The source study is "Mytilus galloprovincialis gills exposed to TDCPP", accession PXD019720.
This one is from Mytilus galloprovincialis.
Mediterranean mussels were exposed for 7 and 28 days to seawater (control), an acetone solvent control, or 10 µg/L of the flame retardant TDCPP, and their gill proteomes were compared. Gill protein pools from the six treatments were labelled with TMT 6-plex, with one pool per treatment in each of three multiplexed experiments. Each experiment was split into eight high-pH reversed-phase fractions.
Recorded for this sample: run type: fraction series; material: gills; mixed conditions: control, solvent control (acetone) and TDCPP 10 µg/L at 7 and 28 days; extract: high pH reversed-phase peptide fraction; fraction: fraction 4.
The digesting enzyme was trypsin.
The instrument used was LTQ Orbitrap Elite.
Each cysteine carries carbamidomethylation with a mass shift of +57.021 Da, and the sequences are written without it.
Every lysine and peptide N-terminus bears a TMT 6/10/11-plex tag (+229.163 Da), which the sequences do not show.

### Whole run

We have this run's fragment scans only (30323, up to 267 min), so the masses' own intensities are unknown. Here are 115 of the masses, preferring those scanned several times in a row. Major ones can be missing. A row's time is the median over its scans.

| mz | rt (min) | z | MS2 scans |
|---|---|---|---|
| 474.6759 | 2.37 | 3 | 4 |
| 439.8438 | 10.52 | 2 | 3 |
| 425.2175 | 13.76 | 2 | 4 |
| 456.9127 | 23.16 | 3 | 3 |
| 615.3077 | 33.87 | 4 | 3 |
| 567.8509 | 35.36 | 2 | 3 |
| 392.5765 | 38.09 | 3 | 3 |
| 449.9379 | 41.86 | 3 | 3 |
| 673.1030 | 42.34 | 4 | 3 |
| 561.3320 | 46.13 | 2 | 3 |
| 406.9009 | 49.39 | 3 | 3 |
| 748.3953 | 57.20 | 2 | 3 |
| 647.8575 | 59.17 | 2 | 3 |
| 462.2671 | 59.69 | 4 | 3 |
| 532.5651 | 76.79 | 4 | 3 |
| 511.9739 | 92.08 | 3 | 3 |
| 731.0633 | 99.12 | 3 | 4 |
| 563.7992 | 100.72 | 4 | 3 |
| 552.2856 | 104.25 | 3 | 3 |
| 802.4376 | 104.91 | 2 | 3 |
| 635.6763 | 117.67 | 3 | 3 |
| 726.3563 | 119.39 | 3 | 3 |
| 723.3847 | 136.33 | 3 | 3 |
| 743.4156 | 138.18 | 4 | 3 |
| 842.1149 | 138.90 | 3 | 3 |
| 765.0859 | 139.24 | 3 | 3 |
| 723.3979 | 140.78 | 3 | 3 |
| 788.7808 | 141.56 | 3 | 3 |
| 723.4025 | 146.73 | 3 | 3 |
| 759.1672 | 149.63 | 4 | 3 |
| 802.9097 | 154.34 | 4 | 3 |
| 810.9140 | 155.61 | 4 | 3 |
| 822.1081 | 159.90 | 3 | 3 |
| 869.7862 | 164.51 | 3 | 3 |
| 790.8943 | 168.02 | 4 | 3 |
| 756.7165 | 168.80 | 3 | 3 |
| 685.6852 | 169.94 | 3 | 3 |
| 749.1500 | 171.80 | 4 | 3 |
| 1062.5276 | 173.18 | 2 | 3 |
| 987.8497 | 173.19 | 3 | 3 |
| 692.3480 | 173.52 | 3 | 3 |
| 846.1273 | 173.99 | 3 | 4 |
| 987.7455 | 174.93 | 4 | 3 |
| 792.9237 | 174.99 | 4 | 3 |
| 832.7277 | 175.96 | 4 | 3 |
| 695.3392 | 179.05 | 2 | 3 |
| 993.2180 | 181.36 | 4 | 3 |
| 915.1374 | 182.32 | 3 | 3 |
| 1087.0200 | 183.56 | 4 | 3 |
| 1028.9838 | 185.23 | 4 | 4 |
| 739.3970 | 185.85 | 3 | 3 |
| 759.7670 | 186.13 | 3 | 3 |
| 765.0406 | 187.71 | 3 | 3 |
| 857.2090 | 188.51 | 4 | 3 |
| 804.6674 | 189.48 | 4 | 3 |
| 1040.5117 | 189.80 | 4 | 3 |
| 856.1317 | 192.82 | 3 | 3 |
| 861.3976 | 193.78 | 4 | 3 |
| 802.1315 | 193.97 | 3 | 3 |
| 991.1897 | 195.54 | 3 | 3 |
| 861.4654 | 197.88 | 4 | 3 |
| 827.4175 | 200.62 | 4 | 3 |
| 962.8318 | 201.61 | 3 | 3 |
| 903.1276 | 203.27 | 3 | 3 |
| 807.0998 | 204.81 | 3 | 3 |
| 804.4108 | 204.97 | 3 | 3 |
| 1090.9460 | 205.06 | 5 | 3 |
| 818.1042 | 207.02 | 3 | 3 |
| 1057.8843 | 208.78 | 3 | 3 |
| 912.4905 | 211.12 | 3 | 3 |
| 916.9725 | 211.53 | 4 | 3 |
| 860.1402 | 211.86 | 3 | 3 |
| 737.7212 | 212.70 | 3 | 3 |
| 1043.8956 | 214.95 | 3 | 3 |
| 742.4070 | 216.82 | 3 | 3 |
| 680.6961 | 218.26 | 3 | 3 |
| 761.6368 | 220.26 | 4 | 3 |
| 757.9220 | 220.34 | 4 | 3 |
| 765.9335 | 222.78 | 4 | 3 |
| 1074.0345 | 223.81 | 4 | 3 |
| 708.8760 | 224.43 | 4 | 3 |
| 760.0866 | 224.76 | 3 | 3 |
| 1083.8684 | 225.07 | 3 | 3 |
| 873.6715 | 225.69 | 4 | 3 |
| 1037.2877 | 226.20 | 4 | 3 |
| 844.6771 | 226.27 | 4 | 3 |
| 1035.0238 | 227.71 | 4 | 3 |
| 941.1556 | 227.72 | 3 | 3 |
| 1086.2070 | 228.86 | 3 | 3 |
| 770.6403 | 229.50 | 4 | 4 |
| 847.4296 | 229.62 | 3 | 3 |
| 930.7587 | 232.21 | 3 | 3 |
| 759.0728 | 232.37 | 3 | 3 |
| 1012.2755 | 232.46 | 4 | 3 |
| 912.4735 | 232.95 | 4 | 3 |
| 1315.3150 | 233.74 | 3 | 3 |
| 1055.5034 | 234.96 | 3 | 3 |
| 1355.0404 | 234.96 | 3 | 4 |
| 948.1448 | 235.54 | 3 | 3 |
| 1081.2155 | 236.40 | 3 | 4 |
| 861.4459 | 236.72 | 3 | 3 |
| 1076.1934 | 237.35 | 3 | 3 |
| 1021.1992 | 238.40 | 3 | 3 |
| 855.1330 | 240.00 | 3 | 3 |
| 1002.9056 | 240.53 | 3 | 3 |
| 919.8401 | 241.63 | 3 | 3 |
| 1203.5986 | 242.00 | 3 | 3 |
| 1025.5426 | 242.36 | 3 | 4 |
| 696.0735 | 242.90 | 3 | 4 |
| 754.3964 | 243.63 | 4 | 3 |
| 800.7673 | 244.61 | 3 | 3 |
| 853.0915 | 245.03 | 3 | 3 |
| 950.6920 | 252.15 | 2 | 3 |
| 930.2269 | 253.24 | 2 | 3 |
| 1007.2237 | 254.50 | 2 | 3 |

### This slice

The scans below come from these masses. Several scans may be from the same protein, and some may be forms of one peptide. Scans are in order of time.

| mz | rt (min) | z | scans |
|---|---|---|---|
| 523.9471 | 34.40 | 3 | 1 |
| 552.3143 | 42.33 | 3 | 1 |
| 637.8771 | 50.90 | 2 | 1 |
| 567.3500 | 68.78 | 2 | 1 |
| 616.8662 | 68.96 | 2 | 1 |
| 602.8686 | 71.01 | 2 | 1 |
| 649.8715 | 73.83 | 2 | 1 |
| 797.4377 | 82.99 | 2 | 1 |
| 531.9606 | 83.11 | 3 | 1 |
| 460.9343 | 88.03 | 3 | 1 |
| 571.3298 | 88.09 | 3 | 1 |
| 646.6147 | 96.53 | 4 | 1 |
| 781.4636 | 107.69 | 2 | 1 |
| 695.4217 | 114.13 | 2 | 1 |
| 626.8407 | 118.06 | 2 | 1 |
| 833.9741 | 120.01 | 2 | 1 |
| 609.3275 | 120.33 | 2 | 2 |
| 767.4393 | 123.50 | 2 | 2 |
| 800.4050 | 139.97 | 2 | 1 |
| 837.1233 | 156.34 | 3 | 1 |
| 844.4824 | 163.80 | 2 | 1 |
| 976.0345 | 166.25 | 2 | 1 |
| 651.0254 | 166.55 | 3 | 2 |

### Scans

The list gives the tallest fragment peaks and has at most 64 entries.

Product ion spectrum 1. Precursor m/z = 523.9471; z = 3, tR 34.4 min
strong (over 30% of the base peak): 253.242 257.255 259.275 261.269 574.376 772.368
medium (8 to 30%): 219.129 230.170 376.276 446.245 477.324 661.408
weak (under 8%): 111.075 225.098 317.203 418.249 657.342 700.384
Best match: SEPGGDHSPTK
Chance of being right: 99%
Other possibilities: -
From: WD repeat-containing protein 63 (MGAL_10B057139, A0A8B6FPZ4)
Peak identities: y1 = 376.28, y2 = 477.32, y3 = 574.38, y4 = 661.41, b1 = 317.20, b2 = 446.25, b5 = 657.34, b6 = 772.37, a2 = 418.25, int. HS = 225.10, intact tag = 230.17

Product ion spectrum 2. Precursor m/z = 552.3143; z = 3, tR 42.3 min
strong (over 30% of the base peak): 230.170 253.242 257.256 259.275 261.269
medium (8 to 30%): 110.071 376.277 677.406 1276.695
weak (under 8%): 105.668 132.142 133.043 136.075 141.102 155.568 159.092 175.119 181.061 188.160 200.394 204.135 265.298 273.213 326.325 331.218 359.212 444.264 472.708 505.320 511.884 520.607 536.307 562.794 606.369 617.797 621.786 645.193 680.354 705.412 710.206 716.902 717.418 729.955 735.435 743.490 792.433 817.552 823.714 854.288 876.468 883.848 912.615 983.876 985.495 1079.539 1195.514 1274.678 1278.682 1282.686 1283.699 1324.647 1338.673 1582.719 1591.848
Best match: EKM(+15.99)DATEK
Chance of being right: 90%
Other possibilities: -
From: Malate dehydrogenase (MGAL_10B049307, Q3S892)
Peak identities: y1 = 376.28, y2 = 505.32, y3 = 606.37, y4 = 677.41, y5 = 792.43, b1 = 359.21, a1 = 331.22, intact tag = 230.17

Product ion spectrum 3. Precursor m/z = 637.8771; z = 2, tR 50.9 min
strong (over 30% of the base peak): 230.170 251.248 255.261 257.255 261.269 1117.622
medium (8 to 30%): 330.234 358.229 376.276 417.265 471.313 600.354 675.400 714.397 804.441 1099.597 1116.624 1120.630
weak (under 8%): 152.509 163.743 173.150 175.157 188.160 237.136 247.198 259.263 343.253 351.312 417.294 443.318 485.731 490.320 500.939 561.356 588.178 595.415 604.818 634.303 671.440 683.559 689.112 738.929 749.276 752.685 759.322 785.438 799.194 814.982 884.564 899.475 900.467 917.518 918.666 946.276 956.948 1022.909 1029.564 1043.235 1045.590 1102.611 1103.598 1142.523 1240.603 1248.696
Best match: QIENANK
Chance of being right: 99%
Other possibilities: -
From: C-1-tetrahydrofolate synthase, cytoplasmic (MGAL_10B025990, A0A8B6GBK5)
Peak identities: y1 = 376.28, y2 = 490.32, y3 = 561.36, y4 = 675.40, y5 = 804.44, y6 = 917.52, b1 = 358.23, b2 = 471.31, b3 = 600.35, b4 = 714.40, b5 = 785.44, b6 = 899.48, a1 = 330.23, a2 = 443.32, intact tag = 230.17

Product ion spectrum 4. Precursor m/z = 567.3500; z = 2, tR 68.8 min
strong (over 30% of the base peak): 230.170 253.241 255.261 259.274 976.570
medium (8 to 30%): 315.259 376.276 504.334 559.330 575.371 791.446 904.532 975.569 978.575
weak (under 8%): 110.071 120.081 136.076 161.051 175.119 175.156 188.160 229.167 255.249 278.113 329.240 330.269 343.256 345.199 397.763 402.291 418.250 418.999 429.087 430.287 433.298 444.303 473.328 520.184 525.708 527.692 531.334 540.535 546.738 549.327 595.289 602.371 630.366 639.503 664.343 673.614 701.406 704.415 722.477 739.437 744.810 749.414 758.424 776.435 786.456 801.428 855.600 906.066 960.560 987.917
Best match: LSEAAGK
Chance of being right: 99%
Other possibilities: -
From: Oxysterol-binding protein-related protein 5/8 (MGAL_10B054301, A0A8B6D9D9)
Peak identities: y1 = 376.28, y2 = 433.30, y3 = 504.33, y4 = 575.37, y5 = 704.42, y6 = 791.45, b1 = 343.26, b2 = 430.29, b3 = 559.33, b4 = 630.37, b5 = 701.41, b6 = 758.42, a1 = 315.26, a2 = 402.29, a3 = 531.33, a4 = 602.37, intact tag = 230.17

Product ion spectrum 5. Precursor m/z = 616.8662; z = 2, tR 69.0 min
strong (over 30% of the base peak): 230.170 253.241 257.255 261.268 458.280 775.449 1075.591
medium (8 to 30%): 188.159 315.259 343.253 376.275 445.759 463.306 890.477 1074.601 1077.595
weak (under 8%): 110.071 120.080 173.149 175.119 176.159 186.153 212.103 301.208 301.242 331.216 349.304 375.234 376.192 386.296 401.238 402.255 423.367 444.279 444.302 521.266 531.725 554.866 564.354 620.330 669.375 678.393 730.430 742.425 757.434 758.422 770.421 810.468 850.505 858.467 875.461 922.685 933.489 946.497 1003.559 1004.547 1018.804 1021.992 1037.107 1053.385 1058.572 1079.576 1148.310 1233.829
Best match: IDPNTSK
Chance of being right: 99%
Other possibilities: -
From: Succinate dehydrogenase [ubiquinone] iron-sulfur subunit, mitochondrial (MGAL_10B013957, A0A8B6BH70)
Peak identities: y1 = 376.28, y2 = 463.31, y3 = 564.35, y4 = 678.39, y5 = 775.45, y6 = 890.48, b1 = 343.25, b2 = 458.28, b4 = 669.38, b5 = 770.42, y5-H2O = 757.43, y5-NH3 = 758.42, a1 = 315.26, a5 = 742.43, intact tag = 230.17

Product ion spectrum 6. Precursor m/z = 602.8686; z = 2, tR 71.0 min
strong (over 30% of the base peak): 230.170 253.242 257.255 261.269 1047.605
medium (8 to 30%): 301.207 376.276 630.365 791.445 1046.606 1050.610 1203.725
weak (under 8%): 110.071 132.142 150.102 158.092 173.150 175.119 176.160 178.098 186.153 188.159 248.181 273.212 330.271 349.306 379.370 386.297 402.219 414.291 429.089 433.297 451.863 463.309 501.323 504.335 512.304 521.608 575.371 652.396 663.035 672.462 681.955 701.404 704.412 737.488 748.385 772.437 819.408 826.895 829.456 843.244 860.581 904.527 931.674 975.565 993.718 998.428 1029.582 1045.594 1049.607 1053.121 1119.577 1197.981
Against scan 4, this peptide measures about 71.04 Da heavier. The peaks in common include that scan's y1, y2, y3, y4, y5 and y6. Shifted by that mass: scan 4's b1 to 414.29 (b2 here), b2 to 501.32 (b3 here), b3 to 630.37 (b4 here), b4 to 701.40 (b5 here), b5 to 772.44 (b6 here).
Best match: ALSEAAGK
Chance of being right: 99%
Other possibilities: -
From: Oxysterol-binding protein-related protein 5/8 (MGAL_10B054301, A0A8B6D9D9)
Peak identities: y1 = 376.28, y2 = 433.30, y3 = 504.34, y4 = 575.37, y5 = 704.41, y6 = 791.45, y7 = 904.53, b1 = 301.21, b2 = 414.29, b3 = 501.32, b4 = 630.37, b5 = 701.40, b6 = 772.44, b7 = 829.46, a1 = 273.21, a2 = 386.30, intact tag = 230.17

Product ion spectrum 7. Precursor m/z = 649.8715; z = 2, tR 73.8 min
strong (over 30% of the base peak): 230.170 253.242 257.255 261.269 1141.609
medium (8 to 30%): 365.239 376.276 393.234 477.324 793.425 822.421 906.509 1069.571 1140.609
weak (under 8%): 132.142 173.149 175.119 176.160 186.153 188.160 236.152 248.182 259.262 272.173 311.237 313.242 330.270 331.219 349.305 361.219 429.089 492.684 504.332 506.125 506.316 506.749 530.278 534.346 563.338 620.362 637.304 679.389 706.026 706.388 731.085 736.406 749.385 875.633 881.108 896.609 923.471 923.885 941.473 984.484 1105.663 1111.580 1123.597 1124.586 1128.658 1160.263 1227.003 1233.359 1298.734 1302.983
Best match: YIGGSDTK
Chance of being right: 99%
Other possibilities: -
From: C-type lectin domain-containing protein (AM593_10450, A0A3L5TS86)
Peak identities: y1 = 376.28, y2 = 477.32, y4 = 679.39, y5 = 736.41, y6 = 793.43, y7 = 906.51, b1 = 393.23, b2 = 506.32, b3 = 563.34, b4 = 620.36, b6 = 822.42, b7 = 923.47, a1 = 365.24, parent = 1298.73, intact tag = 230.17

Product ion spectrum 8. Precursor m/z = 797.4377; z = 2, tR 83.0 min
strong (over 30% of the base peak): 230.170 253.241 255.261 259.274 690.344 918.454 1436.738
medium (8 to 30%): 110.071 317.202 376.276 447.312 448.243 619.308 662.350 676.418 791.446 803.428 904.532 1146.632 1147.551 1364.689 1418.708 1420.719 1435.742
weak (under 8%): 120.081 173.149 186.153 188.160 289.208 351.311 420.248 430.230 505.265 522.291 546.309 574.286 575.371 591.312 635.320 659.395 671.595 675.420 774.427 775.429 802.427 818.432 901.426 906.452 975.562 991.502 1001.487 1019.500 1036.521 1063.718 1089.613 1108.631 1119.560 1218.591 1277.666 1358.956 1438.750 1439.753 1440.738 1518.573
Best match: SMGNAIDTQAK
Chance of being right: 99%
Other possibilities: -
From: Malate dehydrogenase (MGAL_10B049307, Q3S892)
Peak identities: y1 = 376.28, y2 = 447.31, y3 = 575.37, y4 = 676.42, y5 = 791.45, y6 = 904.53, y7 = 975.56, y8 = 1089.61, y9 = 1146.63, y10 = 1277.67, b1 = 317.20, b2 = 448.24, b3 = 505.27, b4 = 619.31, b5 = 690.34, b6 = 803.43, b7 = 918.45, b8 = 1019.50, b9 = 1147.55, b10 = 1218.59, y4-NH3 = 659.40, b2-H2O = 430.23, b7-NH3 = 901.43, b8-H2O = 1001.49, a1 = 289.21, a2 = 420.25, a4 = 591.31, a5 = 662.35, a6 = 775.43, a8 = 991.50, a9 = 1119.56, intact tag = 230.17

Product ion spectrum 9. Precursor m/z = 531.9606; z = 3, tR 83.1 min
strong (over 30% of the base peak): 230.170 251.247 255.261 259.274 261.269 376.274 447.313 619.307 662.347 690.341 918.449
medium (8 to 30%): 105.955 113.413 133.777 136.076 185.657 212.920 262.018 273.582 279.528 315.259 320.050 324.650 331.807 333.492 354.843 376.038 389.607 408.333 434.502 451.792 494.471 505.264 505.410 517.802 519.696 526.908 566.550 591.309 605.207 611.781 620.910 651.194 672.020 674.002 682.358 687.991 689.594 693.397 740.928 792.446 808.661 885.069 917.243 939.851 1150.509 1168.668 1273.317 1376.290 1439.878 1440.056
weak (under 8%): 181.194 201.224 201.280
The same neutral mass as scan 8, at another charge and at about the same time. Recurring here: scan 8's b3, b4, b5, b7, y1 and y2.
Best match: SMGNAIDTQAK
Chance of being right: 99%
Other possibilities: -
From: Malate dehydrogenase (MGAL_10B049307, Q3S892)
Peak identities: y1 = 376.27, y2 = 447.31, b3 = 505.26, b4 = 619.31, b5 = 690.34, b7 = 918.45, a4 = 591.31, a5 = 662.35, intact tag = 230.17

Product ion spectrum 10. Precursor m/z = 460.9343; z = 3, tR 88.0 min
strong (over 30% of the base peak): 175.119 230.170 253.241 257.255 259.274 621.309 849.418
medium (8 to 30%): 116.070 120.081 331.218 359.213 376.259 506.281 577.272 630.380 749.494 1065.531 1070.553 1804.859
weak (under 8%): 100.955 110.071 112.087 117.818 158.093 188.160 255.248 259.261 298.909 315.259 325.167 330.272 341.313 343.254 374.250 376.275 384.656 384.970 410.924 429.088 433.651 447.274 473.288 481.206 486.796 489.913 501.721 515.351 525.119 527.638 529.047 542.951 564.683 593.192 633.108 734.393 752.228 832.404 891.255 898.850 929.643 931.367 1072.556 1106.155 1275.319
Best match: EFDLDKR
Chance of being right: 85%
Other possibilities: something unlisted (prob. 15%)
From: Vitellogenin domain-containing protein (MGAL_10B068583, A0A8B6DJL7)
Peak identities: y1 = 175.12, b1 = 359.21, b2 = 506.28, b3 = 621.31, b4 = 734.39, b5 = 849.42, y1-NH3 = 158.09, y2-NH3 = 515.35, y3-NH3 = 630.38, a1 = 331.22, immonium R-NH3 = 112.09, immonium F = 120.08, intact tag = 230.17

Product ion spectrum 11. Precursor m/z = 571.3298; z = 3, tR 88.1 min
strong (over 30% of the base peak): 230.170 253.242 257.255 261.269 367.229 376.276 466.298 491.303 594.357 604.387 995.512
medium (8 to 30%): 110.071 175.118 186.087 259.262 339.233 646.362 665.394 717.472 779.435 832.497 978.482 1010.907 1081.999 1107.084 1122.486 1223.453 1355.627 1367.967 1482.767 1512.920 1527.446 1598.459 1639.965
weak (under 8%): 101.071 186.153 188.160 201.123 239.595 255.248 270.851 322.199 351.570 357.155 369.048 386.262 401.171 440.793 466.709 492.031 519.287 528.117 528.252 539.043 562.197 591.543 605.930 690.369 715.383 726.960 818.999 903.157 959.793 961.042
Best match: HVQANTDILDK
Chance of being right: 99%
Other possibilities: -
From: Pyridoxal-dependent decarboxylase domain-containing protein 1 (MGAL_10B068732, A0A8B6GC89)
Peak identities: y1 = 376.28, y2 = 491.30, y3 = 604.39, y4 = 717.47, y5 = 832.50, b1 = 367.23, b2 = 466.30, b3 = 594.36, b4 = 665.39, b5 = 779.44, b7 = 995.51, b7-NH3 = 978.48, a1 = 339.23, int. AN = 186.09, immonium Q = 101.07, immonium H = 110.07, intact tag = 230.17

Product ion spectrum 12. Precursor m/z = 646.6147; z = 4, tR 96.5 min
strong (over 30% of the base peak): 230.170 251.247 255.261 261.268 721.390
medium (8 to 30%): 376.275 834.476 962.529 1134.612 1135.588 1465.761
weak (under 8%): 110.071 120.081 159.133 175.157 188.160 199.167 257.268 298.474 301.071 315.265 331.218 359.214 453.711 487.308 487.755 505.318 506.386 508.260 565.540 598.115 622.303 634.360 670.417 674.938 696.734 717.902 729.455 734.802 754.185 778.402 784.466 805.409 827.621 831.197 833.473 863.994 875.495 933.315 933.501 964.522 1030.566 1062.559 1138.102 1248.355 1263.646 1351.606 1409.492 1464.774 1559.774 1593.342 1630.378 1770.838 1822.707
Relative to scan 2, the neutral mass is about 928.51 Da heavier. Recurring here: scan 2's b1, y1 and y2.
Best match: EKMDATEKELSEEK
Chance of being right: 99%
Other possibilities: -
From: Malate dehydrogenase (MGAL_10B049307, Q3S892)
Peak identities: y1 = 376.28, y2 = 505.32, y3 = 634.36, y4 = 721.39, y5 = 834.48, b1 = 359.21, b4 = 962.53, b6 = 1134.61, b7 = 1263.65, b9²⁺ = 875.50, y2-H2O = 487.31, a1 = 331.22, intact tag = 230.17

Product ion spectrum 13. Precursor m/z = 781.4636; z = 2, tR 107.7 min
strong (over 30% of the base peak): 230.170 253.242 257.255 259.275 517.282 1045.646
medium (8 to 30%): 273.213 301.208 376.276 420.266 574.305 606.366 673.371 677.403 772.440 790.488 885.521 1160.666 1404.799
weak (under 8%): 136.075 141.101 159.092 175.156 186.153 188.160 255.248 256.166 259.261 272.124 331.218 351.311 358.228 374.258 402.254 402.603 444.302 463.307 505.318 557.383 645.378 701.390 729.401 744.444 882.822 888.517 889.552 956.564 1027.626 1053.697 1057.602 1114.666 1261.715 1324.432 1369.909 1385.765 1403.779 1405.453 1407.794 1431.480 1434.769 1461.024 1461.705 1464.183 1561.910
Best match: ATN(+0.98)GVVLATEK
Chance of being right: 99%
Other possibilities: -
From: Proteasome subunit alpha type-2 (MGAL_10B088787, A0A8B6EMV2)
Peak identities: y1 = 376.28, y2 = 505.32, y3 = 606.37, y4 = 677.40, y5 = 790.49, y6 = 889.55, y8 = 1045.65, y9 = 1160.67, y10 = 1261.72, b1 = 301.21, b2 = 402.25, b3 = 517.28, b4 = 574.31, b5 = 673.37, b6 = 772.44, b7 = 885.52, b8 = 956.56, b9 = 1057.60, y8-H2O = 1027.63, a1 = 273.21, a2 = 374.26, a5 = 645.38, a6 = 744.44, parent = 1561.91, int. GVV = 256.17, int. N(+0.98)GV = 272.12, intact tag = 230.17

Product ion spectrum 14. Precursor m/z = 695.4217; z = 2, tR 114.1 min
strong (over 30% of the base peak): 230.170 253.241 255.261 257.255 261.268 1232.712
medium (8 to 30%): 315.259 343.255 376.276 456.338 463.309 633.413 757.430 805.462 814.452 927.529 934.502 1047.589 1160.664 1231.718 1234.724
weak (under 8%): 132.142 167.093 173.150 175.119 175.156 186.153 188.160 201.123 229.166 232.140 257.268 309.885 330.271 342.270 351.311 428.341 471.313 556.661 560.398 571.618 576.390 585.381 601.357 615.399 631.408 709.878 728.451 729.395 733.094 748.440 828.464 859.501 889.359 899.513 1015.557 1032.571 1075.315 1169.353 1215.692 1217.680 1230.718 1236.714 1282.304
Best match: IIEGDGLSK
Chance of being right: 99%
Other possibilities: -
From: Laminin, alpha 3/5 (MGAL_10B077704, A0A8B6G9Q8)
Peak identities: y1 = 376.28, y2 = 463.31, y3 = 576.39, y4 = 633.41, y5 = 748.44, y6 = 805.46, y7 = 934.50, y8 = 1047.59, b1 = 343.26, b2 = 456.34, b3 = 585.38, b5 = 757.43, b6 = 814.45, b7 = 927.53, y4-H2O = 615.40, a1 = 315.26, a2 = 428.34, intact tag = 230.17

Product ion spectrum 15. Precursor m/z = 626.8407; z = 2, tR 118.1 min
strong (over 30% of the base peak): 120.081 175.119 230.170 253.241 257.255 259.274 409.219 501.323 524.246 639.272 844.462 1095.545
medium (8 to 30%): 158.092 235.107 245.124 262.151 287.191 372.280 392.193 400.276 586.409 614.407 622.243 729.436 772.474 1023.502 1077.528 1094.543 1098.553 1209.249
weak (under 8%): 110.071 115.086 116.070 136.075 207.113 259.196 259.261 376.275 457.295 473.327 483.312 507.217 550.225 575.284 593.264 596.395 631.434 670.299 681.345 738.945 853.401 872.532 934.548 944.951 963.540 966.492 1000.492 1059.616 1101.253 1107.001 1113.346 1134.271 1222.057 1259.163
Best match: GLTIN(+0.98)DFSR
Chance of being right: 99%
Other possibilities: -
From: Malate dehydrogenase (MGAL_10B049307, Q3S892)
Peak identities: y1 = 175.12, y2 = 262.15, y3 = 409.22, y4 = 524.25, y5 = 639.27, y7 = 853.40, y8 = 966.49, b1 = 287.19, b2 = 400.28, b3 = 501.32, b4 = 614.41, b5 = 729.44, b6 = 844.46, y1-NH3 = 158.09, y2-NH3 = 245.12, y3-NH3 = 392.19, y4-NH3 = 507.22, y5-NH3 = 622.24, b3-H2O = 483.31, b4-H2O = 596.40, a1 = 259.20, a2 = 372.28, a3 = 473.33, a4 = 586.41, int. FS-CO = 207.11, int. FS = 235.11, immonium F = 120.08, intact tag = 230.17

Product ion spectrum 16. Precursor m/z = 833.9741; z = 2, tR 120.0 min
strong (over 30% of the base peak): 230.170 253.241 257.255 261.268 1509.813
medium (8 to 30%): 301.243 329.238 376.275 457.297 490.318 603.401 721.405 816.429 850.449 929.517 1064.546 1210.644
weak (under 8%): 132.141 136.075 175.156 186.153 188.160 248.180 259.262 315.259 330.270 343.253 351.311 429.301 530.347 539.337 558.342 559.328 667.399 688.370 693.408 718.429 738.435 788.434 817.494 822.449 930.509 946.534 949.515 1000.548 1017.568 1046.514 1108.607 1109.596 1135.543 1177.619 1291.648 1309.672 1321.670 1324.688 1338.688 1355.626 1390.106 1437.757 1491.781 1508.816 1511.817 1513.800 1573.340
Best match: VQTYEVDLNK
Chance of being right: 99%
Other possibilities: -
From: Succinate dehydrogenase [ubiquinone] iron-sulfur subunit, mitochondrial (MGAL_10B013957, A0A8B6BH70)
Peak identities: y1 = 376.28, y2 = 490.32, y3 = 603.40, y4 = 718.43, y5 = 817.49, y6 = 946.53, y7 = 1109.60, y8 = 1210.64, y9 = 1338.69, b1 = 329.24, b2 = 457.30, b3 = 558.34, b4 = 721.41, b5 = 850.45, b6 = 949.52, b7 = 1064.55, b8 = 1177.62, b9 = 1291.65, y6-NH3 = 929.52, y9-NH3 = 1321.67, a1 = 301.24, a2 = 429.30, a3 = 530.35, a4 = 693.41, a5 = 822.45, immonium Y = 136.08, intact tag = 230.17

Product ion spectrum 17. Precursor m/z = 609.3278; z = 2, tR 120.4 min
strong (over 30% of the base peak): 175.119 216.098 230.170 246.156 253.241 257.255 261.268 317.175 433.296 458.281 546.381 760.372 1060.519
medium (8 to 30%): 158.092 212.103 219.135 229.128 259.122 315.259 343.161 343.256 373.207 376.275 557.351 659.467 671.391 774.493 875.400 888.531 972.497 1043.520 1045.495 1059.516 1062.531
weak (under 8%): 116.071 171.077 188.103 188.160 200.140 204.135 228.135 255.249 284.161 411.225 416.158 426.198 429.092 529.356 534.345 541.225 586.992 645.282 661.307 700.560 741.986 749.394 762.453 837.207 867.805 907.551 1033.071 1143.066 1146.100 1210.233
Best match: IDVNWDAR
Chance of being right: 99%
Other possibilities: -
From: Vitellogenin domain-containing protein (MGAL_10B068583, A0A8B6DJL7)
Peak identities: y1 = 175.12, y2 = 246.16, y5 = 661.31, y6 = 760.37, y7 = 875.40, b1 = 343.26, b2 = 458.28, b3 = 557.35, b4 = 671.39, b6 = 972.50, y1-NH3 = 158.09, y2-NH3 = 229.13, a1 = 315.26, a3 = 529.36, int. NWD = 416.16, intact tag = 230.17

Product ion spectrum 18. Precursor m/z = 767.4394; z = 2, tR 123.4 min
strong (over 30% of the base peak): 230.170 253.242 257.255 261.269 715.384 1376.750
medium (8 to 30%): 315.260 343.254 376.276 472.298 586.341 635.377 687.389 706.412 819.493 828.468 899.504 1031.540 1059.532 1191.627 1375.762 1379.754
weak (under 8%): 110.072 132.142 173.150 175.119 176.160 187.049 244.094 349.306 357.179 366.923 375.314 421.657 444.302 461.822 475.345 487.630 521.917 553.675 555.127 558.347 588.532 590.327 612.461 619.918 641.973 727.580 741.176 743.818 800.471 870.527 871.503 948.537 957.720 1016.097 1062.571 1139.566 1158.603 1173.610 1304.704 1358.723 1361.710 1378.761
Best match: LENELACVK
Chance of being right: 99%
Other possibilities: -
From: Pyridoxal-dependent decarboxylase domain-containing protein 1 (MGAL_10B068732, A0A8B6GC89)
Peak identities: y1 = 376.28, y2 = 475.35, y3 = 635.38, y4 = 706.41, y5 = 819.49, y6 = 948.54, y8 = 1191.63, b1 = 343.25, b2 = 472.30, b3 = 586.34, b4 = 715.38, b5 = 828.47, b6 = 899.50, b7 = 1059.53, b8 = 1158.60, y8-H2O = 1173.61, a1 = 315.26, a2 = 444.30, a3 = 558.35, a4 = 687.39, a5 = 800.47, a7 = 1031.54, int. NEL = 357.18, intact tag = 230.17

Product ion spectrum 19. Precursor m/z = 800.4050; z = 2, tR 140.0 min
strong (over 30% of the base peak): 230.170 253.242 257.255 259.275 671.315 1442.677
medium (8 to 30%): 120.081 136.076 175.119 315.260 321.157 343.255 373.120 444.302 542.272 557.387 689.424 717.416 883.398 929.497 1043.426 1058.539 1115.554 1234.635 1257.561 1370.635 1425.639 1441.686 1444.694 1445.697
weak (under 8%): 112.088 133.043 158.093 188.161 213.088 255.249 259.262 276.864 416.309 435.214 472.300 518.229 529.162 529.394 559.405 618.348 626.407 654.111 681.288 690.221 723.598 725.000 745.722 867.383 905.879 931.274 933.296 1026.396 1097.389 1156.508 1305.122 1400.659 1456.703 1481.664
Best match: LTICPDEGFYR
Chance of being right: 99%
Other possibilities: -
From: E2 NEDD8-conjugating enzyme (MGAL_10B077453, A0A8B6CLG9)
Peak identities: y1 = 175.12, y4 = 542.27, y5 = 671.32, y7 = 883.40, y8 = 1043.43, y9 = 1156.51, y10 = 1257.56, b1 = 343.26, b2 = 444.30, b3 = 557.39, b4 = 717.42, b6 = 929.50, b7 = 1058.54, b8 = 1115.55, y1-NH3 = 158.09, y2-NH3 = 321.16, y8-NH3 = 1026.40, a1 = 315.26, a2 = 416.31, a3 = 529.39, a4 = 689.42, int. CPD = 373.12, immonium R-NH3 = 112.09, immonium F = 120.08, immonium C(cam) = 133.04, immonium Y = 136.08, intact tag = 230.17

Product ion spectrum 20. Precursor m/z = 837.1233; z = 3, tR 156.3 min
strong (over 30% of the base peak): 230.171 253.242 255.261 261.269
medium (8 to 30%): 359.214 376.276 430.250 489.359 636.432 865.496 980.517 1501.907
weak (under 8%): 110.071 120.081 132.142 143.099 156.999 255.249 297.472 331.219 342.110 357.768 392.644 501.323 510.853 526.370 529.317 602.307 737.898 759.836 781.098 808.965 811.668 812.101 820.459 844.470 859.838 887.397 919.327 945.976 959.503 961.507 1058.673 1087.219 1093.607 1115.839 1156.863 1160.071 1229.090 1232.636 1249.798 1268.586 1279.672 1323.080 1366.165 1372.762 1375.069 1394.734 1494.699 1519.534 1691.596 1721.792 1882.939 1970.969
Best match: EAVKDDNWLN(+0.98)NDFIK
Chance of being right: 98%
Other possibilities: -
From: Malate dehydrogenase (MGAL_10B049307, Q3S892)
Peak identities: y1 = 376.28, y2 = 489.36, y3 = 636.43, y5 = 865.50, y6 = 980.52, y7 = 1093.61, y8 = 1279.67, b1 = 359.21, b2 = 430.25, b3 = 529.32, a1 = 331.22, a3 = 501.32, immonium F = 120.08, intact tag = 230.17

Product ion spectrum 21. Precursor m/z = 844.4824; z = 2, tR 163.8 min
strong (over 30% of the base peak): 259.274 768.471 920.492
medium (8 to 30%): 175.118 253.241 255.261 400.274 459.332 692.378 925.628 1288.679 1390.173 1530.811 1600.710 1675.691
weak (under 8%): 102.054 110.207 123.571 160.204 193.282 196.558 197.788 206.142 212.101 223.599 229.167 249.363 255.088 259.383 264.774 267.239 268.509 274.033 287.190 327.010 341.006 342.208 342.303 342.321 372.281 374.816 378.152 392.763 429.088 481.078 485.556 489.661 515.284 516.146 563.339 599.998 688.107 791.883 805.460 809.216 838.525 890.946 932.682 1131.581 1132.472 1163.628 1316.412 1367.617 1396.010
Best match: not identified

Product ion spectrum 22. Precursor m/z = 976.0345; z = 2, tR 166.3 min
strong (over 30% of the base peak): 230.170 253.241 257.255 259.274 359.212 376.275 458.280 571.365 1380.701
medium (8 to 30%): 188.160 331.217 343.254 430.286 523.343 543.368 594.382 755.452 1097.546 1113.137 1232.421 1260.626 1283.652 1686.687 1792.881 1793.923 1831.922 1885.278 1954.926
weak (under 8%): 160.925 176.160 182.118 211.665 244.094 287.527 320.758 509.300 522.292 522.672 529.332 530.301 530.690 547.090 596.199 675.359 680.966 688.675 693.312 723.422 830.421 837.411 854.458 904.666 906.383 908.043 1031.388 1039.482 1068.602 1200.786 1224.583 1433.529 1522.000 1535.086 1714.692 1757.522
Best match: EVIPSVNEMEAFK
Chance of being right: 99%
Other possibilities: -
From: Malate dehydrogenase (MGAL_10B049307, Q3S892)
Peak identities: y1 = 376.28, y2 = 523.34, y3 = 594.38, y4 = 723.42, y5 = 854.46, y7 = 1097.55, y9 = 1283.65, y10 = 1380.70, b1 = 359.21, b2 = 458.28, b3 = 571.37, b5 = 755.45, a1 = 331.22, a2 = 430.29, a3 = 543.37, intact tag = 230.17

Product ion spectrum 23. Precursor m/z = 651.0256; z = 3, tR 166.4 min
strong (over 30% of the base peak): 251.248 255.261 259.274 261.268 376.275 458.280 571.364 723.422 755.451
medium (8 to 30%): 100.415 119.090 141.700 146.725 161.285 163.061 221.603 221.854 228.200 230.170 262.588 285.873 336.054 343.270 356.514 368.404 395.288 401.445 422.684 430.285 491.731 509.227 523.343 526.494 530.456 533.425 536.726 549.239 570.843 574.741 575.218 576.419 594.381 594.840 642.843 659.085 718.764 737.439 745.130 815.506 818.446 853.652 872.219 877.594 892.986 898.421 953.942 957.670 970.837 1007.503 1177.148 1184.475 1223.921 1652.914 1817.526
Same neutral mass as scan 22, at another charge and at about the same time. Recurring here: scan 22's b2, b3, b5, y1, y2, y3 and y4.
Best match: EVIPSVNEMEAFK
Chance of being right: 99%
Other possibilities: -
From: Malate dehydrogenase (MGAL_10B049307, Q3S892)
Peak identities: y1 = 376.28, y2 = 523.34, y3 = 594.38, y4 = 723.42, b2 = 458.28, b3 = 571.36, b5 = 755.45, b5-H2O = 737.44, a2 = 430.29, intact tag = 230.17

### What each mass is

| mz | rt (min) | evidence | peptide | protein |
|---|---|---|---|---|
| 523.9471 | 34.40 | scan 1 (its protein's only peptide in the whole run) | SEPGGDHSPTK | WD repeat-containing protein 63 (A0A8B6FPZ4) (rests on one peptide) |
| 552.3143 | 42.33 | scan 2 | EKM(+15.99)DATEK | Malate dehydrogenase (Q3S892) |
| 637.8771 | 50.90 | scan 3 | QIENANK | C-1-tetrahydrofolate synthase, cytoplasmic (A0A8B6GBK5) |
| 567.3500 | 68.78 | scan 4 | LSEAAGK | Oxysterol-binding protein-related protein 5/8 (A0A8B6D9D9) |
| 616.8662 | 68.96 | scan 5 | IDPNTSK | Succinate dehydrogenase [ubiquinone] iron-sulfur subunit, mitochondrial (A0A8B6BH70) |
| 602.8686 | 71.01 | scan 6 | ALSEAAGK | Oxysterol-binding protein-related protein 5/8 (A0A8B6D9D9) |
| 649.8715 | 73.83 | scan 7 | YIGGSDTK | C-type lectin domain-containing protein (A0A3L5TS86) |
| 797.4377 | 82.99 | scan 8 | SMGNAIDTQAK | Malate dehydrogenase (Q3S892) |
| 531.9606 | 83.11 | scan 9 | SMGNAIDTQAK | Malate dehydrogenase (Q3S892) |
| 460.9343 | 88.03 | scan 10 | EFDLDKR | Vitellogenin domain-containing protein (A0A8B6DJL7) |
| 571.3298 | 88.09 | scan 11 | HVQANTDILDK | Pyridoxal-dependent decarboxylase domain-containing protein 1 (A0A8B6GC89) |
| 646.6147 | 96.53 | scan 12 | EKMDATEKELSEEK | Malate dehydrogenase (Q3S892) |
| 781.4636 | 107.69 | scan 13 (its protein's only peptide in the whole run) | ATN(+0.98)GVVLATEK | Proteasome subunit alpha type-2 (A0A8B6EMV2) (rests on one peptide) |
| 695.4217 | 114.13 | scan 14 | IIEGDGLSK | Laminin, alpha 3/5 (A0A8B6G9Q8) |
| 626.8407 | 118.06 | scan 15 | GLTIN(+0.98)DFSR | Malate dehydrogenase (Q3S892) |
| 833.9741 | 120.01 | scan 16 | VQTYEVDLNK | Succinate dehydrogenase [ubiquinone] iron-sulfur subunit, mitochondrial (A0A8B6BH70) |
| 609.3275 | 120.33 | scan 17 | IDVNWDAR | Vitellogenin domain-containing protein (A0A8B6DJL7) |
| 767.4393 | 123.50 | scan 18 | LENELACVK | Pyridoxal-dependent decarboxylase domain-containing protein 1 (A0A8B6GC89) |
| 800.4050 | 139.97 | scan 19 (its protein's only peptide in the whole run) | LTICPDEGFYR | E2 NEDD8-conjugating enzyme (A0A8B6CLG9) (rests on one peptide) |
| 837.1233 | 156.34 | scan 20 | EAVKDDNWLN(+0.98)NDFIK | Malate dehydrogenase (Q3S892) |
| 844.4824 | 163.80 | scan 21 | unknown | - |
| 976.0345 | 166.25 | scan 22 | EVIPSVNEMEAFK | Malate dehydrogenase (Q3S892) |
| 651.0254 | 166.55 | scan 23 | EVIPSVNEMEAFK | Malate dehydrogenase (Q3S892) |

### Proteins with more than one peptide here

- Scans 2, 8, 9, 12, 15, 20, 22 and 23: 6 peptides of Malate dehydrogenase (MGAL_10B049307, Q3S892). These scans cover residues 67-79, 111-121, 211-225 and 302-324 of its 333 residues.
- Scans 4 and 6: 2 peptides of Oxysterol-binding protein-related protein 5/8 (MGAL_10B054301, A0A8B6D9D9). These scans cover residues 203-210 of its 346 residues.
- Scans 5 and 16: 2 peptides of Succinate dehydrogenase [ubiquinone] iron-sulfur subunit, mitochondrial (MGAL_10B013957, A0A8B6BH70). These scans cover residues 56-65 and 115-121 of its 282 residues.
- Scans 10 and 17: 2 peptides of Vitellogenin domain-containing protein (MGAL_10B068583, A0A8B6DJL7). These scans cover residues 493-499 and 1431-1438 of its 2009 residues.
- Scans 11 and 18: 2 peptides of Pyridoxal-dependent decarboxylase domain-containing protein 1 (MGAL_10B068732, A0A8B6GC89). These scans cover residues 85-95 and 675-683 of its 883 residues.